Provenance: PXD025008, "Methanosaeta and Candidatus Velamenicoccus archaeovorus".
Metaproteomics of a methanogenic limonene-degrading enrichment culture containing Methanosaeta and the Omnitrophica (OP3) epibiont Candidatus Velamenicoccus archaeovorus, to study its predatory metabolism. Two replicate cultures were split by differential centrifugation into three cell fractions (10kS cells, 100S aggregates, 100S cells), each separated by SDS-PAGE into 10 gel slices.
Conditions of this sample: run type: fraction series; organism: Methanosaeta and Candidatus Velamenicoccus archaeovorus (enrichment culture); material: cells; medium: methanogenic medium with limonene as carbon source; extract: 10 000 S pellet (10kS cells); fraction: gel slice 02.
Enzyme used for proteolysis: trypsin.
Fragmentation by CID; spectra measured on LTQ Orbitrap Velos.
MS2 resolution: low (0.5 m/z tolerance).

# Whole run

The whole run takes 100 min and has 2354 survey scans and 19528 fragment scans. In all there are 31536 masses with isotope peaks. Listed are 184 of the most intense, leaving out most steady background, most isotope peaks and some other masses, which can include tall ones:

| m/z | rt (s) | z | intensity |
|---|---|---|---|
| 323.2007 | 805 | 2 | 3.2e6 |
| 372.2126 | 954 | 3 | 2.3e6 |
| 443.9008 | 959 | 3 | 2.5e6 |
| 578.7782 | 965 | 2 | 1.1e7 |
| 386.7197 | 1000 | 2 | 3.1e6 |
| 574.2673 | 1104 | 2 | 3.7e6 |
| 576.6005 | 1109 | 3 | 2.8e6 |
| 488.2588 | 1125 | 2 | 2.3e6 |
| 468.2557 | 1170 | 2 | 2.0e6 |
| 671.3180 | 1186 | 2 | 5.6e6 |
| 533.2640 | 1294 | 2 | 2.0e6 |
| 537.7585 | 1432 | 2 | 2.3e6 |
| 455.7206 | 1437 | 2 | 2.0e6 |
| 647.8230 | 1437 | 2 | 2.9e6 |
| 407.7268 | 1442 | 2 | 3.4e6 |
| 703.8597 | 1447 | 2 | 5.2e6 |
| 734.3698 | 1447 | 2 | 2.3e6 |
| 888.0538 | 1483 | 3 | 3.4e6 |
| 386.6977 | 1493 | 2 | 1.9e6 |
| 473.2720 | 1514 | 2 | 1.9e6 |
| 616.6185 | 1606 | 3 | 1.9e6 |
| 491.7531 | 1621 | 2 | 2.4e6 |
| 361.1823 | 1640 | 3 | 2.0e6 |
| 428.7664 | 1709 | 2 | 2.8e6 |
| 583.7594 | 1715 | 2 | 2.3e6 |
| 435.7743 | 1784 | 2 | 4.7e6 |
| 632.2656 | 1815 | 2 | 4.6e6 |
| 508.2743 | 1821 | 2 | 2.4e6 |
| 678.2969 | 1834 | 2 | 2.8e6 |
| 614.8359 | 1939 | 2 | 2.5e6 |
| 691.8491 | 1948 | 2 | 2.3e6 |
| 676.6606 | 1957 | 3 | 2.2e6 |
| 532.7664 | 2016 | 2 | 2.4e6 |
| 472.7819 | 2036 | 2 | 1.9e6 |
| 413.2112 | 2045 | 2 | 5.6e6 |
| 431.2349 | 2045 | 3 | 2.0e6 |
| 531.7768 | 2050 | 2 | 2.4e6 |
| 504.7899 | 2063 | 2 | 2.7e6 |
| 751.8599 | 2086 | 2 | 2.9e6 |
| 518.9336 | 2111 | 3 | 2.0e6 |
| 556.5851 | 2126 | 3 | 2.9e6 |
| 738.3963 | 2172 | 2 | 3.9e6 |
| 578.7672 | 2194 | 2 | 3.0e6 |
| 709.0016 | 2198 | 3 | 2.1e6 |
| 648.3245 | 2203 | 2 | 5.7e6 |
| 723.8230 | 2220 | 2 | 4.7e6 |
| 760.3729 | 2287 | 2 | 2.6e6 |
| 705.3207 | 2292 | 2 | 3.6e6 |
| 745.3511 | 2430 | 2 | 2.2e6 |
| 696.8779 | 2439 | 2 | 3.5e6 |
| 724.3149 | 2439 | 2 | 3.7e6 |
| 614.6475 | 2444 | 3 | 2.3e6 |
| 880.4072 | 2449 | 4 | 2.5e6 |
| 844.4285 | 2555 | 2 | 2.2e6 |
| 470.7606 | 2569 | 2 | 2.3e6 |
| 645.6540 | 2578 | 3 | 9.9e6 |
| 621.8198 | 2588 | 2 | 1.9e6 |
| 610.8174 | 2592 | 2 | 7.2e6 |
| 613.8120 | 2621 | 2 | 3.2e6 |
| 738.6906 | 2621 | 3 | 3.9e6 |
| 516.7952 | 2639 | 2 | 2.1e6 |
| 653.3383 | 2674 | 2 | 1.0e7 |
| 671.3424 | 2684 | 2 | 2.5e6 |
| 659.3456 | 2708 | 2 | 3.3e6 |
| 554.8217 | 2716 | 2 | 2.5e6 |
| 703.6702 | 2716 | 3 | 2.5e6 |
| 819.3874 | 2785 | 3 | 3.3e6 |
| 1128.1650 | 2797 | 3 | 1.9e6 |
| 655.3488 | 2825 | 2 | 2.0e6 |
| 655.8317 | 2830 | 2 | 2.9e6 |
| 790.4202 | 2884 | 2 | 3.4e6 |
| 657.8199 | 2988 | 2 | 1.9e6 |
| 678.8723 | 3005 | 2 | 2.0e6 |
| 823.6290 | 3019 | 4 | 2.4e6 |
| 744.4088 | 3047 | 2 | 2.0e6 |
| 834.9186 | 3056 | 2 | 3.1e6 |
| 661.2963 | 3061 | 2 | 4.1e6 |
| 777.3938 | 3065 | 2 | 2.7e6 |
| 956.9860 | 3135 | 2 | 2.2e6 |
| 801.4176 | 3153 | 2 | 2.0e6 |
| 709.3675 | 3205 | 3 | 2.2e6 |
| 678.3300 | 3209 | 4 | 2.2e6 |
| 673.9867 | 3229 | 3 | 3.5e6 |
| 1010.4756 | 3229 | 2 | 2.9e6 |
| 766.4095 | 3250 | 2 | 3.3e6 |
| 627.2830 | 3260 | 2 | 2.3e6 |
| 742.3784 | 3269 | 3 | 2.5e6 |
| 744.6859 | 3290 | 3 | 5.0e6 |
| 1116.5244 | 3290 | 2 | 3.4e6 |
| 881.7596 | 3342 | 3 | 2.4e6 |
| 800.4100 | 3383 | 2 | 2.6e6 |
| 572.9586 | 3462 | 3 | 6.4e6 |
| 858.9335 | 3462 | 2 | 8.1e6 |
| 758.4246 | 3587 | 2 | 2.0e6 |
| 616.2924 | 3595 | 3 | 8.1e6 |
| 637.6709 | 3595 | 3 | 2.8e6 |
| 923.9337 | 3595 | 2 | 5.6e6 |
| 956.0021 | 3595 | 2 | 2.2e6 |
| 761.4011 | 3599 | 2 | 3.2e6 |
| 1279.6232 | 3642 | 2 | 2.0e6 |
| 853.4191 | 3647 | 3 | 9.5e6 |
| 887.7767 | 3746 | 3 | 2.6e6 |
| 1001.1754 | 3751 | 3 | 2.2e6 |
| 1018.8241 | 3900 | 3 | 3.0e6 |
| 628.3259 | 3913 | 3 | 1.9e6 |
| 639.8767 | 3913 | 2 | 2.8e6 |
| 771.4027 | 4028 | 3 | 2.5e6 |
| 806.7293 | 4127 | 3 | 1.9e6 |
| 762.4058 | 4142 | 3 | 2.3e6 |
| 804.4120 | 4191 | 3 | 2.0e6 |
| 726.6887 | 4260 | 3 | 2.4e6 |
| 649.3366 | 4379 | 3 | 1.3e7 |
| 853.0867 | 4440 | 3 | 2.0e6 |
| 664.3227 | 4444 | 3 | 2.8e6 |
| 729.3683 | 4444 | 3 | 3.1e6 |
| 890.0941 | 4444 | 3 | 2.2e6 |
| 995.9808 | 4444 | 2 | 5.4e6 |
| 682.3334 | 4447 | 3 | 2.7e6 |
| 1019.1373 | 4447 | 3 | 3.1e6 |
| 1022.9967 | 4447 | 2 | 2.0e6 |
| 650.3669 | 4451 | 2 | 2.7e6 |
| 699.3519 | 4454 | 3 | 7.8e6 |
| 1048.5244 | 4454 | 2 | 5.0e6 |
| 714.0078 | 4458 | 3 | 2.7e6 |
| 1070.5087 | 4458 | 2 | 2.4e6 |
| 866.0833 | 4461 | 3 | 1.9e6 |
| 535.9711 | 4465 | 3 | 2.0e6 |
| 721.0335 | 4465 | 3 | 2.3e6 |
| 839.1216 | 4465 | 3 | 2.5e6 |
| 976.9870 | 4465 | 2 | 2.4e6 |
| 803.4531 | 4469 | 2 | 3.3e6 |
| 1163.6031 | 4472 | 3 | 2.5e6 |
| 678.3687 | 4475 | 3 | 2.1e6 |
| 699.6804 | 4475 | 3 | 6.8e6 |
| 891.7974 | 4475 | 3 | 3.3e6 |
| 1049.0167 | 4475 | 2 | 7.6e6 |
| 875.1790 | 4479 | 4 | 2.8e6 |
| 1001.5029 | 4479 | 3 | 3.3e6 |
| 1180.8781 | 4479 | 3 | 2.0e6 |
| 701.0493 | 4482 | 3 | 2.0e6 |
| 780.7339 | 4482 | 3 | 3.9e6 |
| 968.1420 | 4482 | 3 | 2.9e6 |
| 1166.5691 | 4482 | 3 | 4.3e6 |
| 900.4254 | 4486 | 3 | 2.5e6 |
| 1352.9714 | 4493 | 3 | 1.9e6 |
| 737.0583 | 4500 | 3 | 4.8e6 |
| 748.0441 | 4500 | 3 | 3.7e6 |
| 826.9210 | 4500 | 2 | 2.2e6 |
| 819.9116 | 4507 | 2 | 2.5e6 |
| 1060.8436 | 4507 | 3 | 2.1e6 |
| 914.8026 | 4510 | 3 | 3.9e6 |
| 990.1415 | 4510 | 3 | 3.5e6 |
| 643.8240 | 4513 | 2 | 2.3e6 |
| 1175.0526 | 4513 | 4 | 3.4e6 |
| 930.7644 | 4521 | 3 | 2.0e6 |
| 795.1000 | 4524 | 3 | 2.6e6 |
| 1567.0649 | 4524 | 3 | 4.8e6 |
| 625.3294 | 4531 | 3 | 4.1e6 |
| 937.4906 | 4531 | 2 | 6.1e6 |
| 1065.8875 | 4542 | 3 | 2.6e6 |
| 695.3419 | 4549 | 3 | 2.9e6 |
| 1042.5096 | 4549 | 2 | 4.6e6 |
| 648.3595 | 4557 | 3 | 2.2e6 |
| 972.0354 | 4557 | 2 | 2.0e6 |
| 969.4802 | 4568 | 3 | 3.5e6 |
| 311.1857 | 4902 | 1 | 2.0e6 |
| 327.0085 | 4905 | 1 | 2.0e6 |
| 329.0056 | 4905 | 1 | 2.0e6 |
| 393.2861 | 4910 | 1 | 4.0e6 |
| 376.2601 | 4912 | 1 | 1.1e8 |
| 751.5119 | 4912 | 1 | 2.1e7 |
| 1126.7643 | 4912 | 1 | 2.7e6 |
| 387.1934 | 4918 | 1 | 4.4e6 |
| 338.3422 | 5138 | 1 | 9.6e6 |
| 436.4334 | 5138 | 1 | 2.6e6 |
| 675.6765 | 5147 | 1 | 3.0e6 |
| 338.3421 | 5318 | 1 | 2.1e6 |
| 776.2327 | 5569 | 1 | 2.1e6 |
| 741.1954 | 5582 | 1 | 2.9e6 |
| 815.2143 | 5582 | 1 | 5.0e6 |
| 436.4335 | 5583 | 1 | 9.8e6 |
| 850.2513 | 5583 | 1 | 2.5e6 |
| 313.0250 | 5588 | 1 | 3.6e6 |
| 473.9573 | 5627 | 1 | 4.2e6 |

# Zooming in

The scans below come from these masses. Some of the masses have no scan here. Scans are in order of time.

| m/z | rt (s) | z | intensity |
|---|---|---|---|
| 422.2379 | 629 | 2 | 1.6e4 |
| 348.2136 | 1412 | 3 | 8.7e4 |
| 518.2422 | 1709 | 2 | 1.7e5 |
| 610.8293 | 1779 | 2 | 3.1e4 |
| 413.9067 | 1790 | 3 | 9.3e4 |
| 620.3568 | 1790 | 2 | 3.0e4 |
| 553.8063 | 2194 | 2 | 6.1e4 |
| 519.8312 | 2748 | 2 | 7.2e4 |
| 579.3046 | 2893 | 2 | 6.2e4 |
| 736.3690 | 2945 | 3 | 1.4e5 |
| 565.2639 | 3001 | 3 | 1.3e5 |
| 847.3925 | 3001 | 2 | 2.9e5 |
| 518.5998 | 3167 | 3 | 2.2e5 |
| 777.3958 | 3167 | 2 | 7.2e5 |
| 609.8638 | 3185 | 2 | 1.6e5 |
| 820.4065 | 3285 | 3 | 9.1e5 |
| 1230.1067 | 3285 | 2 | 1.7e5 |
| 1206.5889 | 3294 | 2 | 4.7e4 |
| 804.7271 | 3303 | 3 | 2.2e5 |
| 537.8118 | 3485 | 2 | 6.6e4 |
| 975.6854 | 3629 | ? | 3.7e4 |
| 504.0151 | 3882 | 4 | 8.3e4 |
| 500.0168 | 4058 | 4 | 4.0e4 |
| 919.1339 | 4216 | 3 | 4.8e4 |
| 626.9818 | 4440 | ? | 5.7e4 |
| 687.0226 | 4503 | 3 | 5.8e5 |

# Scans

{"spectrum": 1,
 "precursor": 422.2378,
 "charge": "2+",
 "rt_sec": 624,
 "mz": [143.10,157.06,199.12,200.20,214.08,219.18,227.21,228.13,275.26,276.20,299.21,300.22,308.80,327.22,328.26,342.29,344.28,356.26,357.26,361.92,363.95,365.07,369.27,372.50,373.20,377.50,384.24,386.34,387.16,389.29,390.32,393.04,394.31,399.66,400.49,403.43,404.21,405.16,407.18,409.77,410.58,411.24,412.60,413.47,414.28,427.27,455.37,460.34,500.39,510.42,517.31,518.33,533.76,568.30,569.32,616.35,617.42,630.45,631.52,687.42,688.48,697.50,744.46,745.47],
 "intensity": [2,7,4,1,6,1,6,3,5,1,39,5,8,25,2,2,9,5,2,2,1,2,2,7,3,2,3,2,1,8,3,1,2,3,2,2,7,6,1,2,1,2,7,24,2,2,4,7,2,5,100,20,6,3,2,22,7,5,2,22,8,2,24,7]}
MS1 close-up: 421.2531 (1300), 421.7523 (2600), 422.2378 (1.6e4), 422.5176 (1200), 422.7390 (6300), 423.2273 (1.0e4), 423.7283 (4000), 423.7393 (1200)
Ions assigned:
275.26 y2 +QK
389.29 y3 +N
460.34 y4 +A
517.31 y5 +G
630.45 y6 +I
687.42 y7 +G
344.28 y7^2+
744.46 y8 +G
157.06 b2 +VG
214.08 b3 +G
327.22 b4 +I
384.24 b5 +G
455.37 b6 +A
299.21 a4
356.26 a5
427.27 a6
413.47 prec-H2O^2+
390.32 y3 isotope
518.33 y5 isotope
631.52 y6 isotope
688.48 y7 isotope
745.47 y8 isotope
Shortlist:
1. VGGIGANQK, 99%

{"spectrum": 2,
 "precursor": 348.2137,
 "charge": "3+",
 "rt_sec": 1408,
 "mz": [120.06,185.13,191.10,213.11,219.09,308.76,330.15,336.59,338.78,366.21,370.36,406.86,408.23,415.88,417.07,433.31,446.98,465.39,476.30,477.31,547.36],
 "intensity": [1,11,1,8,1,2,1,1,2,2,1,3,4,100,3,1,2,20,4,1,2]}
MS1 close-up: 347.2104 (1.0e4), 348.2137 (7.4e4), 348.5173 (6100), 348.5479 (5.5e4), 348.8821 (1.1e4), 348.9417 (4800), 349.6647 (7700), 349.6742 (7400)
Ions assigned:
415.88 y7^2+
465.39 y8^2+ +V
213.11 b2 +IV
406.86 y7-H2O^2+
185.13 a2
Shortlist:
1. IVVDKDVVR, 99%

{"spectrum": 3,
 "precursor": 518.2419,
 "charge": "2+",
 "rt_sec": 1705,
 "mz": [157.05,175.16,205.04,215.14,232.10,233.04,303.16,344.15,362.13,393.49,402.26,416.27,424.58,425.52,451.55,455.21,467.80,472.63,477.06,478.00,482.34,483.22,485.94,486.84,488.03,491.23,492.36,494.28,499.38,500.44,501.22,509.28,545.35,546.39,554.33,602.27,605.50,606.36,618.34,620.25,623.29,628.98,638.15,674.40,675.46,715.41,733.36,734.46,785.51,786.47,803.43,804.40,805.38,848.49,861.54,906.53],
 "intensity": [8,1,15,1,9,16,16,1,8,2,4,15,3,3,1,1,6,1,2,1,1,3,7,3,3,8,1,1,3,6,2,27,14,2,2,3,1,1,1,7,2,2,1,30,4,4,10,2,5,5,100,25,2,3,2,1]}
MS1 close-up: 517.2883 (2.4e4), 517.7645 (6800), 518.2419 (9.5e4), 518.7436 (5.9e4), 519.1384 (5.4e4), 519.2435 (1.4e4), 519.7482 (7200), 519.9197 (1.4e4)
Ions assigned:
175.16 y1 +R
232.10 y2 +G
303.16 y3 +A
416.27 y4 +I
545.35 y5 +E
674.40 y6 +E
803.43 y7 +E
402.26 y7^2+
467.80 y8^2+ +M
233.04 b2 +TM
362.13 b3 +E
491.23 b4 +E
620.25 b5 +E
733.36 b6 +I
804.40 b7 +A
157.05 y1-H2O
785.51 y7-H2O
602.27 b5-H2O
715.41 b6-H2O
205.04 a2
509.28 prec-H2O^2+
492.36 b4 isotope
546.39 y5 isotope
675.46 y6 isotope
734.46 b6 isotope
805.38 b7 isotope
Shortlist:
1. TMEEEIAGR, 99%

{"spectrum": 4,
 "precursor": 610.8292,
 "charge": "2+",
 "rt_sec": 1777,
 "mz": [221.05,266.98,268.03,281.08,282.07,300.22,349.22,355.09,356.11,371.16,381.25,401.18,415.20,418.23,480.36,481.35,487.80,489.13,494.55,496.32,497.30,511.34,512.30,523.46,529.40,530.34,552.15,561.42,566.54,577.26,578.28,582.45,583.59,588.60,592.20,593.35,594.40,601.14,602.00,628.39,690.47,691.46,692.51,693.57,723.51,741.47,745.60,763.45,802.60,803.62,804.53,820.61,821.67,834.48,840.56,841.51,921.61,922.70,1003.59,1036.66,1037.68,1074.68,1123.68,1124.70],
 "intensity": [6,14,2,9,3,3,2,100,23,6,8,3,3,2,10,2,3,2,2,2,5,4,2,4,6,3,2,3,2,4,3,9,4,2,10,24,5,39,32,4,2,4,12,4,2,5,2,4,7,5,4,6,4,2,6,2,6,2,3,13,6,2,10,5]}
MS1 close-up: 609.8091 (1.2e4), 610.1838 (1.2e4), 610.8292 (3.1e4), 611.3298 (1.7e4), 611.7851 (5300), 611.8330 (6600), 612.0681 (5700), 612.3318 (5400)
Ions assigned:
381.25 y3 +YAK
480.36 y4 +V
593.35 y5 +I
692.51 y6 +V
820.61 y7 +Q
921.61 y8 +T
1036.66 y9 +D
1123.68 y10 +S
300.22 b3 +PSD
401.18 b4 +T
529.40 b5 +Q
628.39 b6 +V
741.47 b7 +I
840.56 b8 +V
1003.59 b9 +Y
1074.68 b10 +A
802.60 y7-H2O
511.34 b5-H2O
723.51 b7-H2O
481.35 y4 isotope
530.34 b5 isotope
594.40 y5 isotope
693.57 y6 isotope
841.51 b8 isotope
922.70 y8 isotope
1037.68 y9 isotope
1124.70 y10 isotope
Shortlist:
1. PSDTQVIVYAK, 99%

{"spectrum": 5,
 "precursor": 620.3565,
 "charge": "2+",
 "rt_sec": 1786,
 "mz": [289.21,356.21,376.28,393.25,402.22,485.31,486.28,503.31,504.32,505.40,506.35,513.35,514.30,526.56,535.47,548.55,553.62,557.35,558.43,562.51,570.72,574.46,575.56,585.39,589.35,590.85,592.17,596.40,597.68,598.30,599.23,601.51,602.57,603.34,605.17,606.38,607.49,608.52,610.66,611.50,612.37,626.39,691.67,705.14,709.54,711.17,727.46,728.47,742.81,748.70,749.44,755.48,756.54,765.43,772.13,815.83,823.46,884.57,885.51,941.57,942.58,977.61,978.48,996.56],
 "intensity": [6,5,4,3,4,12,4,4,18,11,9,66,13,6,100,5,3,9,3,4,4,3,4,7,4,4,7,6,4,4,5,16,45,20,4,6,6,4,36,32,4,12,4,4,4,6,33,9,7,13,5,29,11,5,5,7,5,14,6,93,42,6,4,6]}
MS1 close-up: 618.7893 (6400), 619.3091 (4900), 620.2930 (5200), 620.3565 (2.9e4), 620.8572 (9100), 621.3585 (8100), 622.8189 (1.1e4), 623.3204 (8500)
Ions assigned:
513.35 y5
626.39 y6 +I
755.48 y7 +E
884.57 y8 +E
941.57 y9 +G
535.47 y10^2+ +K
356.21 b4
485.31 b5 +E
727.46 b7 +EI
596.40 b6-H2O
977.61 b10-NH3
486.28 b5 isotope
514.30 y5 isotope
728.47 b7 isotope
756.54 y7 isotope
885.51 y8 isotope
942.58 y9 isotope
978.48 b10-NH3 isotope
Shortlist:
1. GLKGEEIPLGAR, 99%

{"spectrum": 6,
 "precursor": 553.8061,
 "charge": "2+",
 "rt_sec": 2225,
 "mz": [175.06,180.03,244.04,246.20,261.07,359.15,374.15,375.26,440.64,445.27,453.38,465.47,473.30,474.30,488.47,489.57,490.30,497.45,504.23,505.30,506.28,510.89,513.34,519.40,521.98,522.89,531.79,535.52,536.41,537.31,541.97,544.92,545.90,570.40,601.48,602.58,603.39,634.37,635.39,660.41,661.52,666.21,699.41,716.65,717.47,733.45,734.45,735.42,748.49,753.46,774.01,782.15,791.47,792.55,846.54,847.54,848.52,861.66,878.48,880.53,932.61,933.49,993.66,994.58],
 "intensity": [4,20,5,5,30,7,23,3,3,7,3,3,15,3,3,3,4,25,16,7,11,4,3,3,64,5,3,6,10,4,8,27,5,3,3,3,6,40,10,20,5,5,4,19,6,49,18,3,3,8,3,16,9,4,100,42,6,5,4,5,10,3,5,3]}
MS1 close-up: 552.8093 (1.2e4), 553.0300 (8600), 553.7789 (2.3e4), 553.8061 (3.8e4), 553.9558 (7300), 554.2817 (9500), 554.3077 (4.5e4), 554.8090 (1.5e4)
Ions assigned:
175.06 y1 +R
246.20 y2 +A
506.28 y4 +M[Oxidation]L
634.37 y5 +Q
733.45 y6 +V
846.54 y7 +I
993.66 y8 +M[Oxidation]
497.45 y8^2+
261.07 b2 +IM[Oxidation]
374.15 b3 +I
473.30 b4 +V
601.48 b5 +Q
748.49 b6 +M[Oxidation]
932.61 b8 +LA
445.27 a4
544.92 prec-H2O^2+
375.26 b3 isotope
474.30 b4 isotope
635.39 y5 isotope
734.45 y6 isotope
847.54 y7 isotope
933.49 b8 isotope
994.58 y8 isotope
Shortlist:
1. IM[Oxidation]IVQM[Oxidation]LAR, 99%

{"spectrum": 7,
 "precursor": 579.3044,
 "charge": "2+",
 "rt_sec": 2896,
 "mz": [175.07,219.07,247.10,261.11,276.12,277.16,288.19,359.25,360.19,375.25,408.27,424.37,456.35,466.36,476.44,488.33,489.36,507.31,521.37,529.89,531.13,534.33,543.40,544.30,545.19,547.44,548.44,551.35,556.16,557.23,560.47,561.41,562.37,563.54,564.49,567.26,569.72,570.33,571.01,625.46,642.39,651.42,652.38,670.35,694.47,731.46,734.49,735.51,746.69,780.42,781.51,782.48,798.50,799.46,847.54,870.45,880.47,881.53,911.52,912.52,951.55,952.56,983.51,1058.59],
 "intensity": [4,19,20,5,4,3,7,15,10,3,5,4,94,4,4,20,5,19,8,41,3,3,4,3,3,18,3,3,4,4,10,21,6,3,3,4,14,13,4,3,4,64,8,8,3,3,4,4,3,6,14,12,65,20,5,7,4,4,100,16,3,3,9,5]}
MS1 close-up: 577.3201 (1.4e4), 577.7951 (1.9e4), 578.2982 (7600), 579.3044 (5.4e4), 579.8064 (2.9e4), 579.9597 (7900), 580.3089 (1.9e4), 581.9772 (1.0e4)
Ions assigned:
175.07 y1 +R
288.19 y2 +L
359.25 y3 +A
488.33 y4 +E
651.42 y5 +Y
798.50 y6 +M[Oxidation]
911.52 y7 +L
456.35 y7^2+
1058.59 y8 +F
529.89 y8^2+
247.10 b2 +VF
507.31 b4 +LM[Oxidation]
670.35 b5 +Y
799.46 b6 +E
870.45 b7 +A
983.51 b8 +L
780.42 y6-H2O
219.07 a2
642.39 a5
781.51 b6-H2O or y6-NH3
570.33 prec-H2O^2+
912.52 y7 isotope
Shortlist:
1. VFLM[Oxidation]YEALR, 99%

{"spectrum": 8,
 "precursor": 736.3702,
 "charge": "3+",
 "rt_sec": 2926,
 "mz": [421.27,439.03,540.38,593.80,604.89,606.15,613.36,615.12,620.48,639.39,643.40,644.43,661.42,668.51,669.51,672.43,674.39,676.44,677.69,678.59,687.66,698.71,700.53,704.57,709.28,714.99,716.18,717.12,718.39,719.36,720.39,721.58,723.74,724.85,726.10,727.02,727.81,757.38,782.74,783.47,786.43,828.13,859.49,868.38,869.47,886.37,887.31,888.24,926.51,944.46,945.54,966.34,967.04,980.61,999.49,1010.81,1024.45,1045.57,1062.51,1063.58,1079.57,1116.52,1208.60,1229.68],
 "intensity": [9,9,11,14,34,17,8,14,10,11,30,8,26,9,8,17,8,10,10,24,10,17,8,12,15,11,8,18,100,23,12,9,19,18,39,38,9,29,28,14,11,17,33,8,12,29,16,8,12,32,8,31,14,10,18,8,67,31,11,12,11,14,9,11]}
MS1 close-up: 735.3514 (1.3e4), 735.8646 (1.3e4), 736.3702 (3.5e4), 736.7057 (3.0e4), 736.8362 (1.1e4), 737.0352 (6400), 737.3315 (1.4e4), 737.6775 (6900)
Ions assigned:
643.40 y6
757.38 y7 +N
886.37 y8 +E
999.49 y9 +I
980.61 b8
1079.57 b9 +V
540.38 b9^2+
1208.60 b10 +E
604.89 b10^2+
661.42 b11^2+ +I
726.10 b12^2+ +E
966.34 b17^2+
868.38 y8-H2O
644.43 y6 isotope
887.31 y8 isotope
Shortlist:
1. LFRGDVYEVEIENPNGVEK, 99%

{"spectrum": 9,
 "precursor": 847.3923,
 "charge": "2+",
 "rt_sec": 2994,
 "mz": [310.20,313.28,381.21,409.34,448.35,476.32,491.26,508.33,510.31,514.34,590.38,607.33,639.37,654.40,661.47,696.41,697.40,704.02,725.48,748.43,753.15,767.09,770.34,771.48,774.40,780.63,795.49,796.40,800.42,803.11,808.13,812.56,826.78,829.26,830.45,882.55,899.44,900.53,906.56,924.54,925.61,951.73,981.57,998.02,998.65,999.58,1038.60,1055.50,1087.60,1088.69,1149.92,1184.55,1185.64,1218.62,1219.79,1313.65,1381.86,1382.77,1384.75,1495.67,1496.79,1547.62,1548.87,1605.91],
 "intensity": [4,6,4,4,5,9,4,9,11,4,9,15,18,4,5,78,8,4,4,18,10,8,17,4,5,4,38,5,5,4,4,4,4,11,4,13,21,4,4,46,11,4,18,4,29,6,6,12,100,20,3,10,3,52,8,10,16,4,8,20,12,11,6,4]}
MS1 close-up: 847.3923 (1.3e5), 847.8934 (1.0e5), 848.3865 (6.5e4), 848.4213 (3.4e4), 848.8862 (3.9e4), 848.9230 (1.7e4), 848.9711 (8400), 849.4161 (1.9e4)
Ions assigned:
310.20 y2 +YK
381.21 y3 +A
510.31 y4 +E
639.37 y5 +E
696.41 y6 +G
795.49 y7 +V
924.54 y8 +E
1087.60 y9 +Y
1218.62 y10 +M
1381.86 y11 +Y
1495.67 y12 +N
748.43 y12^2+
313.28 b3 +VVN
476.32 b4 +Y
607.33 b5 +M
770.34 b6 +Y
899.44 b7 +E
998.65 b8 +V
1055.50 b9 +G
1184.55 b10 +E
1313.65 b11 +E
1384.75 b12 +A
1547.62 b13 +Y
906.56 y8-H2O
590.38 b5-NH3
981.57 b8-NH3
1038.60 b9-NH3
448.35 a4
697.40 y6 isotope
771.48 b6 isotope
796.40 y7 isotope
900.53 b7 isotope
925.61 y8 isotope
999.58 b8 isotope
1088.69 y9 isotope
1185.64 b10 isotope
1219.79 y10 isotope
1382.77 y11 isotope
1496.79 y12 isotope
Shortlist:
1. VVNYMYEVGEEAYK, 99%

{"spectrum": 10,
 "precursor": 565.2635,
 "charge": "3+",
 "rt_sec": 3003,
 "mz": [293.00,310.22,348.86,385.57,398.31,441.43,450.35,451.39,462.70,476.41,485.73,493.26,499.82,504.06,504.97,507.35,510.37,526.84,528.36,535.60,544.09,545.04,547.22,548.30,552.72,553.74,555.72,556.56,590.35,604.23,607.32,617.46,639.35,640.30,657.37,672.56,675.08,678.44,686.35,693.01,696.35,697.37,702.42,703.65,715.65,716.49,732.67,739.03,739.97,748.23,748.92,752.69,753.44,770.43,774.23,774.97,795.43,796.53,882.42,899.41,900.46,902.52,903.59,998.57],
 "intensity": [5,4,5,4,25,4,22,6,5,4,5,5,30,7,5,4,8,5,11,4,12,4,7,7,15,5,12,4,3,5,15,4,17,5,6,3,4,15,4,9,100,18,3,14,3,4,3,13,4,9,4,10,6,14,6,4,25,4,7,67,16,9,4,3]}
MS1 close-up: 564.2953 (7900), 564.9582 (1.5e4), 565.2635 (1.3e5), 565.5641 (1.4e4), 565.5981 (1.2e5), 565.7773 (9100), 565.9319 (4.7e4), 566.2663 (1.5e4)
The same neutral mass as scan 9, at another charge and at about the same time. The peaks in common include scan 9's b7, b8, y2, y4, y5, y6, y7 and y12^2+.
Ions assigned:
310.22 y2 +YK
510.37 y4 +EA
639.35 y5 +E
696.35 y6 +G
795.43 y7 +V
398.31 y7^2+
544.09 y9^2+ +YE
748.23 y12^2+ +NYM
476.41 b4
607.32 b5 +M
770.43 b6 +Y
899.41 b7 +E
450.35 b7^2+
998.57 b8 +V
499.82 b8^2+
528.36 b9^2+ +G
657.37 b11^2+ +EE
693.01 b12^2+ +A
493.26 y4-NH3
678.44 y6-H2O
590.35 b5-NH3
882.42 b7-NH3
640.30 y5 isotope
697.37 y6 isotope
796.53 y7 isotope
900.46 b7 isotope
Shortlist:
1. VVNYMYEVGEEAYK, 99%

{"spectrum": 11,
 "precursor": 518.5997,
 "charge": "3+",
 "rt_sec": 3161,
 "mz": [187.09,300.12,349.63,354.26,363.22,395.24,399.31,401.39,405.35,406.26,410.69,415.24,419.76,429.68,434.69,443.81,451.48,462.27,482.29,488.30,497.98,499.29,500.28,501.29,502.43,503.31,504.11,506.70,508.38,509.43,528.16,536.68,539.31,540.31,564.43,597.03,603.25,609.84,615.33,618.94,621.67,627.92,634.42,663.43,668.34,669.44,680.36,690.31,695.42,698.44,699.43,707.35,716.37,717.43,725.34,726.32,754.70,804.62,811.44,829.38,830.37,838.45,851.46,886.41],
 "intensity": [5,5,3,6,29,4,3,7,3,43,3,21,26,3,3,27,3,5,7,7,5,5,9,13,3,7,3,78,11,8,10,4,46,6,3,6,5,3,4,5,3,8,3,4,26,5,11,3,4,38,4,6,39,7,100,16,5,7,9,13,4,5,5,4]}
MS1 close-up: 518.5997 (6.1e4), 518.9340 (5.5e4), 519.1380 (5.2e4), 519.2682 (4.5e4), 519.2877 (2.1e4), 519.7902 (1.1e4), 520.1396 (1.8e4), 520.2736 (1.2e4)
Ions assigned:
395.24 y3 +TFK
482.29 y4 +S
539.31 y5 +G
668.34 y6 +E
725.34 y7 +G
363.22 y7^2+
838.45 y8 +L
419.76 y8^2+
627.92 y12^2+
300.12 b2 +IW
399.31 b3 +V
615.33 b5 +ES
716.37 b6 +T
829.38 b7 +L
415.24 b7^2+
886.41 b8 +G
443.81 b8^2+
508.38 b9^2+ +E
707.35 y7-H2O
698.44 b6-H2O
811.44 b7-H2O
406.26 b7-H2O^2+
500.28 a4
540.31 y5 isotope
669.44 y6 isotope
699.43 b6-H2O isotope
717.43 b6 isotope
726.32 y7 isotope
830.37 b7 isotope
Shortlist:
1. IWVESTLGEGSTFK, 99%

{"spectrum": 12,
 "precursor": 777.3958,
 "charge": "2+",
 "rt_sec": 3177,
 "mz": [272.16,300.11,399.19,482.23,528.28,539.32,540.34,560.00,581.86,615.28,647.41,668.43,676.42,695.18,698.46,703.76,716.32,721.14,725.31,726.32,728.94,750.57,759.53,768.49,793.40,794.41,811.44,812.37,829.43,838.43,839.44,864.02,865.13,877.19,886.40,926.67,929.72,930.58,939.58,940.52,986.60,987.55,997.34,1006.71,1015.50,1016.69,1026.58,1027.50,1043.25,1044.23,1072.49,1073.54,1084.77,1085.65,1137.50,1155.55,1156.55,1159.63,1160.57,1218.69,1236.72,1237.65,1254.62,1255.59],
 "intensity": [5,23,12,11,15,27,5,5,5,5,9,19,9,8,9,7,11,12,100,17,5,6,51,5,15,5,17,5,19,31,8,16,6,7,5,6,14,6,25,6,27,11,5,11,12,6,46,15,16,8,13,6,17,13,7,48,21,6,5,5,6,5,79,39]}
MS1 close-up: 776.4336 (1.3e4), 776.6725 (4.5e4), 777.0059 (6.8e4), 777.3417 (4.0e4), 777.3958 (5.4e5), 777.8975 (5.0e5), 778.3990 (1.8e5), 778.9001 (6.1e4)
Same neutral mass as scan 11, at another charge and at about the same time. Shared peaks include that scan's b6, b7, b8, y4, y5, y6, y7 and y8.
Ions assigned:
482.23 y4
539.32 y5 +G
668.43 y6 +E
725.31 y7 +G
838.43 y8 +L
939.58 y9 +T
1026.58 y10 +S
1155.55 y11 +E
1254.62 y12 +V
721.14 y13^2+ +W
300.11 b2 +IW
399.19 b3 +V
528.28 b4 +E
615.28 b5 +S
716.32 b6 +T
829.43 b7 +L
886.40 b8 +G
1015.50 b9 +E
1072.49 b10 +G
1159.63 b11 +S
1137.50 y11-H2O
1236.72 y12-H2O
698.46 b6-H2O
811.44 b7-H2O
272.16 a2
768.49 prec-H2O^2+
540.34 y5 isotope
726.32 y7 isotope
812.37 b7-H2O isotope
839.44 y8 isotope
940.52 y9 isotope
1016.69 b9 isotope
1027.50 y10 isotope
1073.54 b10 isotope
1156.55 y11 isotope
1255.59 y12 isotope
Shortlist:
1. IWVESTLGEGSTFK, 99%

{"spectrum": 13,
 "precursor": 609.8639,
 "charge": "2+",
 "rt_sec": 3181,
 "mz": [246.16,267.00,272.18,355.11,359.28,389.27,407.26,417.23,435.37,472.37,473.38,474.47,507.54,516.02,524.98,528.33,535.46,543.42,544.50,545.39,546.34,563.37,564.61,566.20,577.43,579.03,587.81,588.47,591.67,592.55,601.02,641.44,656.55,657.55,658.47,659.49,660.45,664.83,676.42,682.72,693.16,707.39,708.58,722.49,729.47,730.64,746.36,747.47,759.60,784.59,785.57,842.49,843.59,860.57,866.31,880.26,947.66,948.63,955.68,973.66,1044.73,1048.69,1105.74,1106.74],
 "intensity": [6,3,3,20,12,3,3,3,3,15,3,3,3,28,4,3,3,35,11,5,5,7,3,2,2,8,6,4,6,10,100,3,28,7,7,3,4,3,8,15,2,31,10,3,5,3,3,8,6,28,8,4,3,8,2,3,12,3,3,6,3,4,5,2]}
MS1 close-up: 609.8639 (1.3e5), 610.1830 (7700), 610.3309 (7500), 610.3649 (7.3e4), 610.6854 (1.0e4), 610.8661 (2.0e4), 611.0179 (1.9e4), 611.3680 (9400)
Ions assigned:
246.16 y2 +AR
359.28 y3 +L
472.37 y4 +L
543.42 y5 +A
656.55 y6 +I
784.59 y7 +Q
947.66 y8 +Y
1048.69 y9 +T
1105.74 y10 +G
272.18 b3 +IGT
435.37 b4 +Y
563.37 b5 +Q
676.42 b6 +I
747.47 b7 +A
860.57 b8 +L
973.66 b9 +L
1044.73 b10 +A
516.02 y9-H2O^2+
417.23 b4-H2O
658.47 b6-H2O
729.47 b7-H2O
842.49 b8-H2O
955.68 b9-H2O
407.26 a4
601.02 prec-H2O^2+
473.38 y4 isotope
544.50 y5 isotope
657.55 y6 isotope
730.64 b7-H2O isotope
785.57 y7 isotope
948.63 y8 isotope
1106.74 y10 isotope
Shortlist:
1. IGTYQIALLAR, 99%

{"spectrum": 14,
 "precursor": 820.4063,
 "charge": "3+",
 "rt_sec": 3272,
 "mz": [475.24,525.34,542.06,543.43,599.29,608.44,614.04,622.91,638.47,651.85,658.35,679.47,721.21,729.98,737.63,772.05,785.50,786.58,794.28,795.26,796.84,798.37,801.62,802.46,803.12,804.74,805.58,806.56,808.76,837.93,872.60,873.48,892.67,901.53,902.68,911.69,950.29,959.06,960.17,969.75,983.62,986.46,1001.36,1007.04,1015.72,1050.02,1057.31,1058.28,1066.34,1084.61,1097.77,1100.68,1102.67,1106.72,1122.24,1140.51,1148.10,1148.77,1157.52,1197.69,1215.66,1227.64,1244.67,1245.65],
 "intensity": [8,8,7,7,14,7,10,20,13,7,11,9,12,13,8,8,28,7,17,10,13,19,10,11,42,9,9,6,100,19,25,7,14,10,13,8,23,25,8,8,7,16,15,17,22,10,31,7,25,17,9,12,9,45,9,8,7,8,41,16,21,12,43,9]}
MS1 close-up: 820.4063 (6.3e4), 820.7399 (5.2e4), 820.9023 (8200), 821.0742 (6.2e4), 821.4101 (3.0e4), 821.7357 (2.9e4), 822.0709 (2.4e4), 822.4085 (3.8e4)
Ions assigned:
475.24 y4
638.47 y5 +Y
785.50 y6 +F
872.60 y7 +S
986.46 y8 +N
1100.68 y9 +N
1157.52 y10 +G
1244.67 y11 +S
622.91 y11^2+
679.47 y12^2+ +I
729.98 y13^2+ +T
901.53 y17^2+
959.06 y18^2+ +D
1015.72 y19^2+ +L
1066.34 y20^2+ +T
543.43 b6
658.35 b7 +D
1001.36 b11
1102.67 b12 +T
1215.66 b13 +I
608.44 b13^2+
651.85 b14^2+ +S
737.63 b16^2+ +GN
837.93 b18^2+ +NS
911.69 b19^2+ +F
1050.02 b21^2+ +YN
1106.72 b22^2+ +L
1140.51 y10-NH3
1227.64 y11-NH3
1057.31 y20-H2O^2+
525.34 b6-H2O
798.37 b9-H2O
983.62 b11-H2O
1084.61 b12-H2O
1197.69 b13-H2O
902.68 b19-H2O^2+
1097.77 b22-H2O^2+
1148.10 b23-H2O^2+
794.28 y14^2+ or b17^2+
786.58 y6 isotope
1245.65 y11 isotope
Shortlist:
1. AGTVTLDGTGQTISGNNSFYNLTK, 99%

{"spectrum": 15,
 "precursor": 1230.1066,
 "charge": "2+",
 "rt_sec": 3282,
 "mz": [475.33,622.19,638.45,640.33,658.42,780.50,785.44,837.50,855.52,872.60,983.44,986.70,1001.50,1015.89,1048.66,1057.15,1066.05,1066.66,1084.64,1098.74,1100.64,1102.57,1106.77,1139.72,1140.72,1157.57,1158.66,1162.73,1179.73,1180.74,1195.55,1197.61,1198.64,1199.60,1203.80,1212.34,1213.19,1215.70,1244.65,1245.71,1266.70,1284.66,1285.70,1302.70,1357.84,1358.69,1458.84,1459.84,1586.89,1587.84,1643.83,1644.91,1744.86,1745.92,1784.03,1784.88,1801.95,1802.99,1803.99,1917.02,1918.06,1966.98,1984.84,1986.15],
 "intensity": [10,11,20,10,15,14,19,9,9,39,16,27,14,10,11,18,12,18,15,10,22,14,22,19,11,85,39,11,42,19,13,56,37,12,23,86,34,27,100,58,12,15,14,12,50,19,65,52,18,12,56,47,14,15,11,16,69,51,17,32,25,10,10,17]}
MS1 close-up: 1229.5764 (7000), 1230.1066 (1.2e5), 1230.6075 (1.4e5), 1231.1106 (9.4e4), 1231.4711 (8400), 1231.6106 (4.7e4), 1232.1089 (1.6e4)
The same neutral mass as scan 14, in a different charge state and at about the same time. Recurring here: scan 14's y6, y7, y8, y9, y10, y11, y19^2+ and y20^2+.
Ions assigned:
475.33 y4
638.45 y5 +Y
785.44 y6 +F
872.60 y7 +S
986.70 y8 +N
1100.64 y9 +N
1157.57 y10 +G
1244.65 y11 +S
1357.84 y12 +I
1458.84 y13 +T
1586.89 y14 +Q
1643.83 y15 +G
1744.86 y16 +T
1801.95 y17 +G
1917.02 y18 +D
1015.89 y19^2+ +L
1066.05 y20^2+ +T
658.42 b7
1001.50 b11
1102.57 b12 +T
1215.70 b13 +I
1302.70 b14 +S
1139.72 y10-H2O
1784.03 y17-H2O
1784.88 y17-NH3
1057.15 y20-H2O^2+
640.33 b7-H2O
983.44 b11-H2O
1084.64 b12-H2O
1197.61 b13-H2O
1284.66 b14-H2O
1966.98 b20-H2O
855.52 b10-H2O or y7-NH3
1140.72 y10-H2O isotope
1158.66 y10 isotope
1198.64 b13-H2O isotope
1245.71 y11 isotope
1358.69 y12 isotope
1459.84 y13 isotope
1644.91 y15 isotope
1745.92 y16 isotope
1802.99 y17 isotope
1918.06 y18 isotope
Shortlist:
1. AGTVTLDGTGQTISGNNSFYNLTK, 99%

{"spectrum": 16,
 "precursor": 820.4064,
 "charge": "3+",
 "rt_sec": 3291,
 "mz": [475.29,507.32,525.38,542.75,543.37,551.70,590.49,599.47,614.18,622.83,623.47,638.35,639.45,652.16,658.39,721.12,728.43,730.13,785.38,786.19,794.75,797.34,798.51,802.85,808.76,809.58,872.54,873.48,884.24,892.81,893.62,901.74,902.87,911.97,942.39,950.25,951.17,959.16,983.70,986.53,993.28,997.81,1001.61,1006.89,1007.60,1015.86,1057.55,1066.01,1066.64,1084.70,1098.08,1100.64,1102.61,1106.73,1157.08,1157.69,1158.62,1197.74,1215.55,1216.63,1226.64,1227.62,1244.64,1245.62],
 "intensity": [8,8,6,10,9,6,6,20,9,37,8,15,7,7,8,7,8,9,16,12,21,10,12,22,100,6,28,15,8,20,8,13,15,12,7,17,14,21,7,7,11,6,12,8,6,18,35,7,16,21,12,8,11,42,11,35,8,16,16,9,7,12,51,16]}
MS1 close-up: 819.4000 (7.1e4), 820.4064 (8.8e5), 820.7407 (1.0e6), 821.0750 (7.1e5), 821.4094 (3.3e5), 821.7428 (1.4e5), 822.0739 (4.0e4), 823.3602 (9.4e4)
The same precursor as scan 14 and at about the same time. Recurring here: scan 14's y10, y11, y11^2+, y13^2+, y17^2+, y18^2+, y19^2+ and y20^2+.
Ions assigned:
475.29 y4
638.35 y5 +Y
872.54 y7 +SF
986.53 y8 +N
1100.64 y9 +N
1157.69 y10 +G
1244.64 y11 +S
622.83 y11^2+
730.13 y13^2+ +TI
901.74 y17^2+
959.16 y18^2+ +D
1015.86 y19^2+ +L
1066.01 y20^2+ +T
543.37 b6
658.39 b7 +D
1001.61 b11
1102.61 b12 +T
652.16 b14^2+ +IS
794.75 b17^2+ +GNN
993.28 b20^2+ +SFY
1106.73 b22^2+ +NL
1226.64 y11-H2O
1227.62 y11-NH3
525.38 b6-H2O
798.51 b9-H2O
599.47 b13-H2O^2+
728.43 b16-H2O^2+
785.38 y6 or b17-H2O^2+
1157.08 b23^2+ or y22-H2O^2+
639.45 y5 isotope
1158.62 y10 isotope
1245.62 y11 isotope
Shortlist:
1. AGTVTLDGTGQTISGNNSFYNLTK, 99%

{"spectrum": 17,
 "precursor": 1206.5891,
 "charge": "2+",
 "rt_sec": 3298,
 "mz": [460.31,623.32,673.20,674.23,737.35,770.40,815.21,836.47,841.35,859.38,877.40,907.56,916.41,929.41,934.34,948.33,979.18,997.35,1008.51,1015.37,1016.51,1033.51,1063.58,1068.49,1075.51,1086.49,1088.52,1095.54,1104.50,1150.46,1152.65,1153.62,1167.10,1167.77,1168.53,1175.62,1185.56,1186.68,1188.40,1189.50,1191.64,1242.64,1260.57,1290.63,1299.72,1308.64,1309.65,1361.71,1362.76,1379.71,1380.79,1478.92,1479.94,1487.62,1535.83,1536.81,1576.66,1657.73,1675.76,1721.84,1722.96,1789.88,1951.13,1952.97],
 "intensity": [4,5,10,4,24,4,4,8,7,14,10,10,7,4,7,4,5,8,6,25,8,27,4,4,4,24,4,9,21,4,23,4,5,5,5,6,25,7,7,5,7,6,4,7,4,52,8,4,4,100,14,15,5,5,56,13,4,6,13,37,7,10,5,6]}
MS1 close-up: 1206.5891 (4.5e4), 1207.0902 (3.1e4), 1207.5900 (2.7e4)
Ions assigned:
460.31 y4
623.32 y5 +Y
737.35 y6 +N
836.47 y7 +V
907.56 y8 +A
1008.51 y9 +T
1095.54 y10 +S
1152.65 y11 +G
1308.64 y13 +VG
1379.71 y14 +A
1478.92 y15 +V
1535.83 y16 +G
1721.84 y17 +W
1951.13 y19 +TQ
877.40 b8
934.34 b9 +G
1033.51 b10 +V
1104.50 b11 +A
1260.57 b13 +VG
1576.66 b17
1675.76 b18 +V
1789.88 b19 +N
1952.97 b20 +Y
1191.64 y12-H2O
1290.63 y13-H2O
1361.71 y14-H2O
1362.76 y14-NH3
673.20 b7-H2O
859.38 b8-H2O
916.41 b9-H2O
1015.37 b10-H2O
1086.49 b11-H2O
1185.56 b12-H2O
1242.64 b13-H2O
1299.72 b14-H2O
1487.62 b16-H2O
1657.73 b18-H2O
1175.62 a12
1153.62 y11 isotope
1309.65 y13 isotope
1380.79 y14 isotope
1479.94 y15 isotope
1536.81 y16 isotope
1722.96 y17 isotope
Shortlist:
1. SGTTDTQWGVAVGGSTAVNYVDVK, 99%

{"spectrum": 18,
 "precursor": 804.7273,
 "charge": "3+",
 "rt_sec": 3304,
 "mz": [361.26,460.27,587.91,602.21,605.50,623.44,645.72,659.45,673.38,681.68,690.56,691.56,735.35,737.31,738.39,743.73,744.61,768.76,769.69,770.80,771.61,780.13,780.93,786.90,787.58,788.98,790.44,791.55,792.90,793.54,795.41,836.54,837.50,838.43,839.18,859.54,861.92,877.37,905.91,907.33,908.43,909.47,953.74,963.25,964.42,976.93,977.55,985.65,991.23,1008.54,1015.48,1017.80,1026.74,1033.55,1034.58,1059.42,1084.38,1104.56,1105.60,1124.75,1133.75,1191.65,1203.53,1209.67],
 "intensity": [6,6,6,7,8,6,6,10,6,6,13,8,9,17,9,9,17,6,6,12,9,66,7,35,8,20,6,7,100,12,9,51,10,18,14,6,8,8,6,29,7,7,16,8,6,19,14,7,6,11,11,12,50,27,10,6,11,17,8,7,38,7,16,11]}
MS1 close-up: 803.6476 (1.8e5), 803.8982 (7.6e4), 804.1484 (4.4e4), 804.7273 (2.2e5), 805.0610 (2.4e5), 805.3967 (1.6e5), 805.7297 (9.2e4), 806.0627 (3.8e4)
The same neutral mass as scan 17, at another charge and at about the same time. Shared peaks include that scan's b8, b11, y4, y5, y6, y7, y8 and y9.
Ions assigned:
361.26 y3 +DVK
460.27 y4 +V
623.44 y5 +Y
737.31 y6 +N
836.54 y7 +V
907.33 y8 +A
1008.54 y9 +T
1209.67 y12 +GGS
690.56 y14^2+ +AV
877.37 b8
1104.56 b11 +GVA
1203.53 b12 +V
602.21 b12^2+
659.45 b14^2+ +GG
788.98 b17^2+ +STA
838.43 b18^2+ +V
976.93 b20^2+ +NY
1026.74 b21^2+ +V
1133.75 b23^2+ +DV
673.38 b7-H2O
1015.48 b10-H2O
744.61 b16-H2O^2+
780.13 b17-H2O^2+
1033.55 b10 or y20^2+
1084.38 y21^2+ or b22^2+
738.39 y6 isotope
837.50 y7 isotope
908.43 y8 isotope
1105.60 b11 isotope
Shortlist:
1. SGTTDTQWGVAVGGSTAVNYVDVK, 99%

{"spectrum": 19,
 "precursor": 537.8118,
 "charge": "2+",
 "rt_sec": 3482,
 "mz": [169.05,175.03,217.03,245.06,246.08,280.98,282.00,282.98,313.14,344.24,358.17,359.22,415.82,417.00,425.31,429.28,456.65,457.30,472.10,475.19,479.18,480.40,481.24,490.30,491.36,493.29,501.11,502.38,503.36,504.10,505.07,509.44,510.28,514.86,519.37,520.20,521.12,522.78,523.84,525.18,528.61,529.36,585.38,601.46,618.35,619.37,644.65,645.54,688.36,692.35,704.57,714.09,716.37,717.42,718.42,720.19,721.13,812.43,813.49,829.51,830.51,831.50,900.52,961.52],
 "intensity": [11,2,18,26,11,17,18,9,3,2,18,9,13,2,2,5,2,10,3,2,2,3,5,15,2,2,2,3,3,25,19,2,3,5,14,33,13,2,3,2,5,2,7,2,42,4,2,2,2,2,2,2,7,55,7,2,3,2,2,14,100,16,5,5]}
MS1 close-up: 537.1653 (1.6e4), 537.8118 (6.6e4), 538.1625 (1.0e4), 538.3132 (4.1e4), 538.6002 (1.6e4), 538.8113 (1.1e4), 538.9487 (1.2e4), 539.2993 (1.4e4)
Against scan 6, the neutral mass is about 31.99 Da lighter. Recurring here: that scan's y1. Moved by the same mass, divided by the ion's charge: that scan's b6 to 716.37, b8 to 900.52, y8 to 961.52, y8^2+ to 481.24.
Ions assigned:
175.03 y1 +R
359.22 y3 +LA
490.30 y4 +M
618.35 y5 +Q
717.42 y6 +V
830.51 y7 +I
415.82 y7^2+
961.52 y8 +M
481.24 y8^2+
245.06 b2 +IM
358.17 b3 +I
457.30 b4 +V
585.38 b5 +Q
716.37 b6 +M
829.51 b7 +L
900.52 b8 +A
813.49 y7-NH3
217.03 a2
429.28 a4
491.36 y4 isotope
619.37 y5 isotope
718.42 y6 isotope
831.50 y7 isotope
Shortlist:
1. IMIVQMLAR, 99%

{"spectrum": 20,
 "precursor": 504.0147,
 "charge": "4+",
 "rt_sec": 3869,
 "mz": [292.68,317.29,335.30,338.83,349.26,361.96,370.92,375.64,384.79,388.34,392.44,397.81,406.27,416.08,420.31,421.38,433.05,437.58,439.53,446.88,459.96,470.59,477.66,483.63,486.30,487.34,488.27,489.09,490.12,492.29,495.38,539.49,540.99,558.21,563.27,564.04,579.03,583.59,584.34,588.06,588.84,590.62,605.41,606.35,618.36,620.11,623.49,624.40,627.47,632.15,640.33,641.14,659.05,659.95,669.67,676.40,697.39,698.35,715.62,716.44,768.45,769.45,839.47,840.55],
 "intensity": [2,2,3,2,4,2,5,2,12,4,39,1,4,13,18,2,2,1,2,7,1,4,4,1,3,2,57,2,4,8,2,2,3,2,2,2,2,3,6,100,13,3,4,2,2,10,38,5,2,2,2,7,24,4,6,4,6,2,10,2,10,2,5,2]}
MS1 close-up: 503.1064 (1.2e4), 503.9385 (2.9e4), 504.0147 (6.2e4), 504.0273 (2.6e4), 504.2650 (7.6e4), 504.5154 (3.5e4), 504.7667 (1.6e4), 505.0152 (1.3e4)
Ions assigned:
539.49 y8^2+
588.06 y9^2+ +P
392.44 y9^3+
623.49 y10^2+ +A
416.08 y10^3+
659.05 y11^2+ +A
715.62 y12^2+ +L
584.34 b5
697.39 b6 +L
768.45 b7 +A
384.79 b7^2+
839.47 b8 +A
420.31 b8^2+
698.35 b6 isotope
769.45 b7 isotope
840.55 b8 isotope
Shortlist:
1. M[Oxidation]GHIELAAPVTHIWFFK, 99%

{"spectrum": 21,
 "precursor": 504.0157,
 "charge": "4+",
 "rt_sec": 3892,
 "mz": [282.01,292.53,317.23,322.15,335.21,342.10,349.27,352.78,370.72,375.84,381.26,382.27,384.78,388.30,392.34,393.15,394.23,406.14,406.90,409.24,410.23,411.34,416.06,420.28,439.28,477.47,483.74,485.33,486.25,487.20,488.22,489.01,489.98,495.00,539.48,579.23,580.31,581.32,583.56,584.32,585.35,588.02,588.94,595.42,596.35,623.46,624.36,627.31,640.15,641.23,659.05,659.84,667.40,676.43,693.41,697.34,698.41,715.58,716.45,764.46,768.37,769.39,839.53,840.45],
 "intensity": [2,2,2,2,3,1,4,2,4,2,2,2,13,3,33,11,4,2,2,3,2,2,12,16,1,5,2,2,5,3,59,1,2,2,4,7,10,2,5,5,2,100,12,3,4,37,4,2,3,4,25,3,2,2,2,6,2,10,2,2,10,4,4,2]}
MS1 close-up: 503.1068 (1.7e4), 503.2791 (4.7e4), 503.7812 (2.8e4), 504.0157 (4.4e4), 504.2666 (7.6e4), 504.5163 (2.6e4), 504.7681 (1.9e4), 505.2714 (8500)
Same precursor as scan 20 and at about the same time. The peaks in common include scan 20's b8^2+, y8^2+, y9^2+, y9^3+, y10^2+, y10^3+, y11^2+ and y12^2+.
Ions assigned:
539.48 y8^2+
588.02 y9^2+ +P
392.34 y9^3+
623.46 y10^2+ +A
416.06 y10^3+
659.05 y11^2+ +A
715.58 y12^2+ +L
584.32 b5
697.34 b6 +L
768.37 b7 +A
384.78 b7^2+
839.53 b8 +A
420.28 b8^2+
585.35 b5 isotope
698.41 b6 isotope
769.39 b7 isotope
840.45 b8 isotope
Shortlist:
1. M[Oxidation]GHIELAAPVTHIWFFK, 99%

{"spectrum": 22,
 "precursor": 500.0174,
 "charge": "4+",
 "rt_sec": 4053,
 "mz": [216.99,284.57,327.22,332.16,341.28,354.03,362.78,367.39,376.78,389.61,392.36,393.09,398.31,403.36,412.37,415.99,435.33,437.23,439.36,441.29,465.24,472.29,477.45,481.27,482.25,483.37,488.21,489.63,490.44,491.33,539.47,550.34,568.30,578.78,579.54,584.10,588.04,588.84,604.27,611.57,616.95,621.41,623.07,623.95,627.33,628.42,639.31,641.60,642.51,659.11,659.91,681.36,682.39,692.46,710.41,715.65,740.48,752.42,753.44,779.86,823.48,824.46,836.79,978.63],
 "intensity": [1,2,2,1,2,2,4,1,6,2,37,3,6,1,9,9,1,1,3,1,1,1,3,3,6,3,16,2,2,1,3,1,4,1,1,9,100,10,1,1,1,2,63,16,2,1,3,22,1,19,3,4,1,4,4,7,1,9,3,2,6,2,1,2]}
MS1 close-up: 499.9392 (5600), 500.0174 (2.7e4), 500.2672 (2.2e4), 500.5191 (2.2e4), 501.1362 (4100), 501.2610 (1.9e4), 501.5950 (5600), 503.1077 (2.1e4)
Compared with scan 20, the neutral mass is about 15.99 Da lighter. Shared peaks include scan 20's y8^2+, y9^2+, y9^3+, y10^3+, y11^2+ and y12^2+. Shifted by that mass, divided by the ion's charge: that scan's b5 to 568.30, b6 to 681.36, b7 to 752.42, b7^2+ to 376.78, b8 to 823.48.
Ions assigned:
539.47 y8^2+
588.04 y9^2+ +P
392.36 y9^3+
415.99 y10^3+ +A
659.11 y11^2+ +A
715.65 y12^2+ +L
568.30 b5
681.36 b6 +L
341.28 b6^2+
752.42 b7 +A
376.78 b7^2+
823.48 b8 +A
412.37 b8^2+
623.07 y16^3+ or y10^2+
682.39 b6 isotope
753.44 b7 isotope
824.46 b8 isotope
Shortlist:
1. MGHIELAAPVTHIWFFK, 99%

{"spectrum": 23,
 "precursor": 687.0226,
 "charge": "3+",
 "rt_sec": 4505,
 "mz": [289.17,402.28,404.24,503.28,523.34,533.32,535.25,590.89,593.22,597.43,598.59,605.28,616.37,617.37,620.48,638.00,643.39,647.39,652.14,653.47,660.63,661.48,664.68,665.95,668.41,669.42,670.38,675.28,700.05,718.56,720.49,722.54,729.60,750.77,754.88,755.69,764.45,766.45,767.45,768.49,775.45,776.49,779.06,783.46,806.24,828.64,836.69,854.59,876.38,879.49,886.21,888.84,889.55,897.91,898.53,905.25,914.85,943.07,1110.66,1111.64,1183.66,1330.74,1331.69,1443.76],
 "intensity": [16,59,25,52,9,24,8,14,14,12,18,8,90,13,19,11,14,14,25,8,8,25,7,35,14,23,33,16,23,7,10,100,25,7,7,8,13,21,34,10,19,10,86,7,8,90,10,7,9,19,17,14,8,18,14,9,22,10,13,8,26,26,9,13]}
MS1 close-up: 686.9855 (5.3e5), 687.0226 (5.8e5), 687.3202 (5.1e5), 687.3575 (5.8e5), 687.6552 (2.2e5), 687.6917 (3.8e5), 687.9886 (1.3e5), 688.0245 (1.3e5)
Ions assigned:
289.17 y3 +GGR
404.24 y4 +D
503.28 y5 +V
616.37 y6 +I
729.60 y7 +I
700.05 y12^2+
750.77 y13^2+ +T
661.48 b6
1183.66 b10
1330.74 b11 +F
665.95 b11^2+
1443.76 b12 +I
722.54 b12^2+
779.06 b13^2+ +I
828.64 b14^2+ +V
886.21 b15^2+ +D
943.07 b17^2+ +GG
643.39 b6-H2O
617.37 y6 isotope
1331.69 b11 isotope
Shortlist:
1. IVSM[Oxidation]LTPFYDFIIVDGGR, 99%

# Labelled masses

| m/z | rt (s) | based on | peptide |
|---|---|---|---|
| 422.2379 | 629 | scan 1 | VGGIGANQK |
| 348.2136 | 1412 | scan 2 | IVVDKDVVR |
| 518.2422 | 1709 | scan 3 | TMEEEIAGR |
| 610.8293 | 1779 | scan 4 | PSDTQVIVYAK |
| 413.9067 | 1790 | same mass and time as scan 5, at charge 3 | GLKGEEIPLGAR |
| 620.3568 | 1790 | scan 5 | GLKGEEIPLGAR |
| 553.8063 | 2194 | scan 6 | IM[Oxidation]IVQM[Oxidation]LAR |
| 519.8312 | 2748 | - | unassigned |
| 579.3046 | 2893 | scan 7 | VFLM[Oxidation]YEALR |
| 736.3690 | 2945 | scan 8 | LFRGDVYEVEIENPNGVEK |
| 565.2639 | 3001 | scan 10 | VVNYMYEVGEEAYK |
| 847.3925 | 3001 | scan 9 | VVNYMYEVGEEAYK |
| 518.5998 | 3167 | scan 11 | IWVESTLGEGSTFK |
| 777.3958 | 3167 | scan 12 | IWVESTLGEGSTFK |
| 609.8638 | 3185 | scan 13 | IGTYQIALLAR |
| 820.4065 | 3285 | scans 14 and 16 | AGTVTLDGTGQTISGNNSFYNLTK |
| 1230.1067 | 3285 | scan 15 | AGTVTLDGTGQTISGNNSFYNLTK |
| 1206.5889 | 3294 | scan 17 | SGTTDTQWGVAVGGSTAVNYVDVK |
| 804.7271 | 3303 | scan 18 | SGTTDTQWGVAVGGSTAVNYVDVK |
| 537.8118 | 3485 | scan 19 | IMIVQMLAR |
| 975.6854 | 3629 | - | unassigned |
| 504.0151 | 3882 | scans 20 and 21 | M[Oxidation]GHIELAAPVTHIWFFK |
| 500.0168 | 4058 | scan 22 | MGHIELAAPVTHIWFFK |
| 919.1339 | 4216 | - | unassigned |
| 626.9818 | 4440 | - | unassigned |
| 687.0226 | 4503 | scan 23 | IVSM[Oxidation]LTPFYDFIIVDGGR |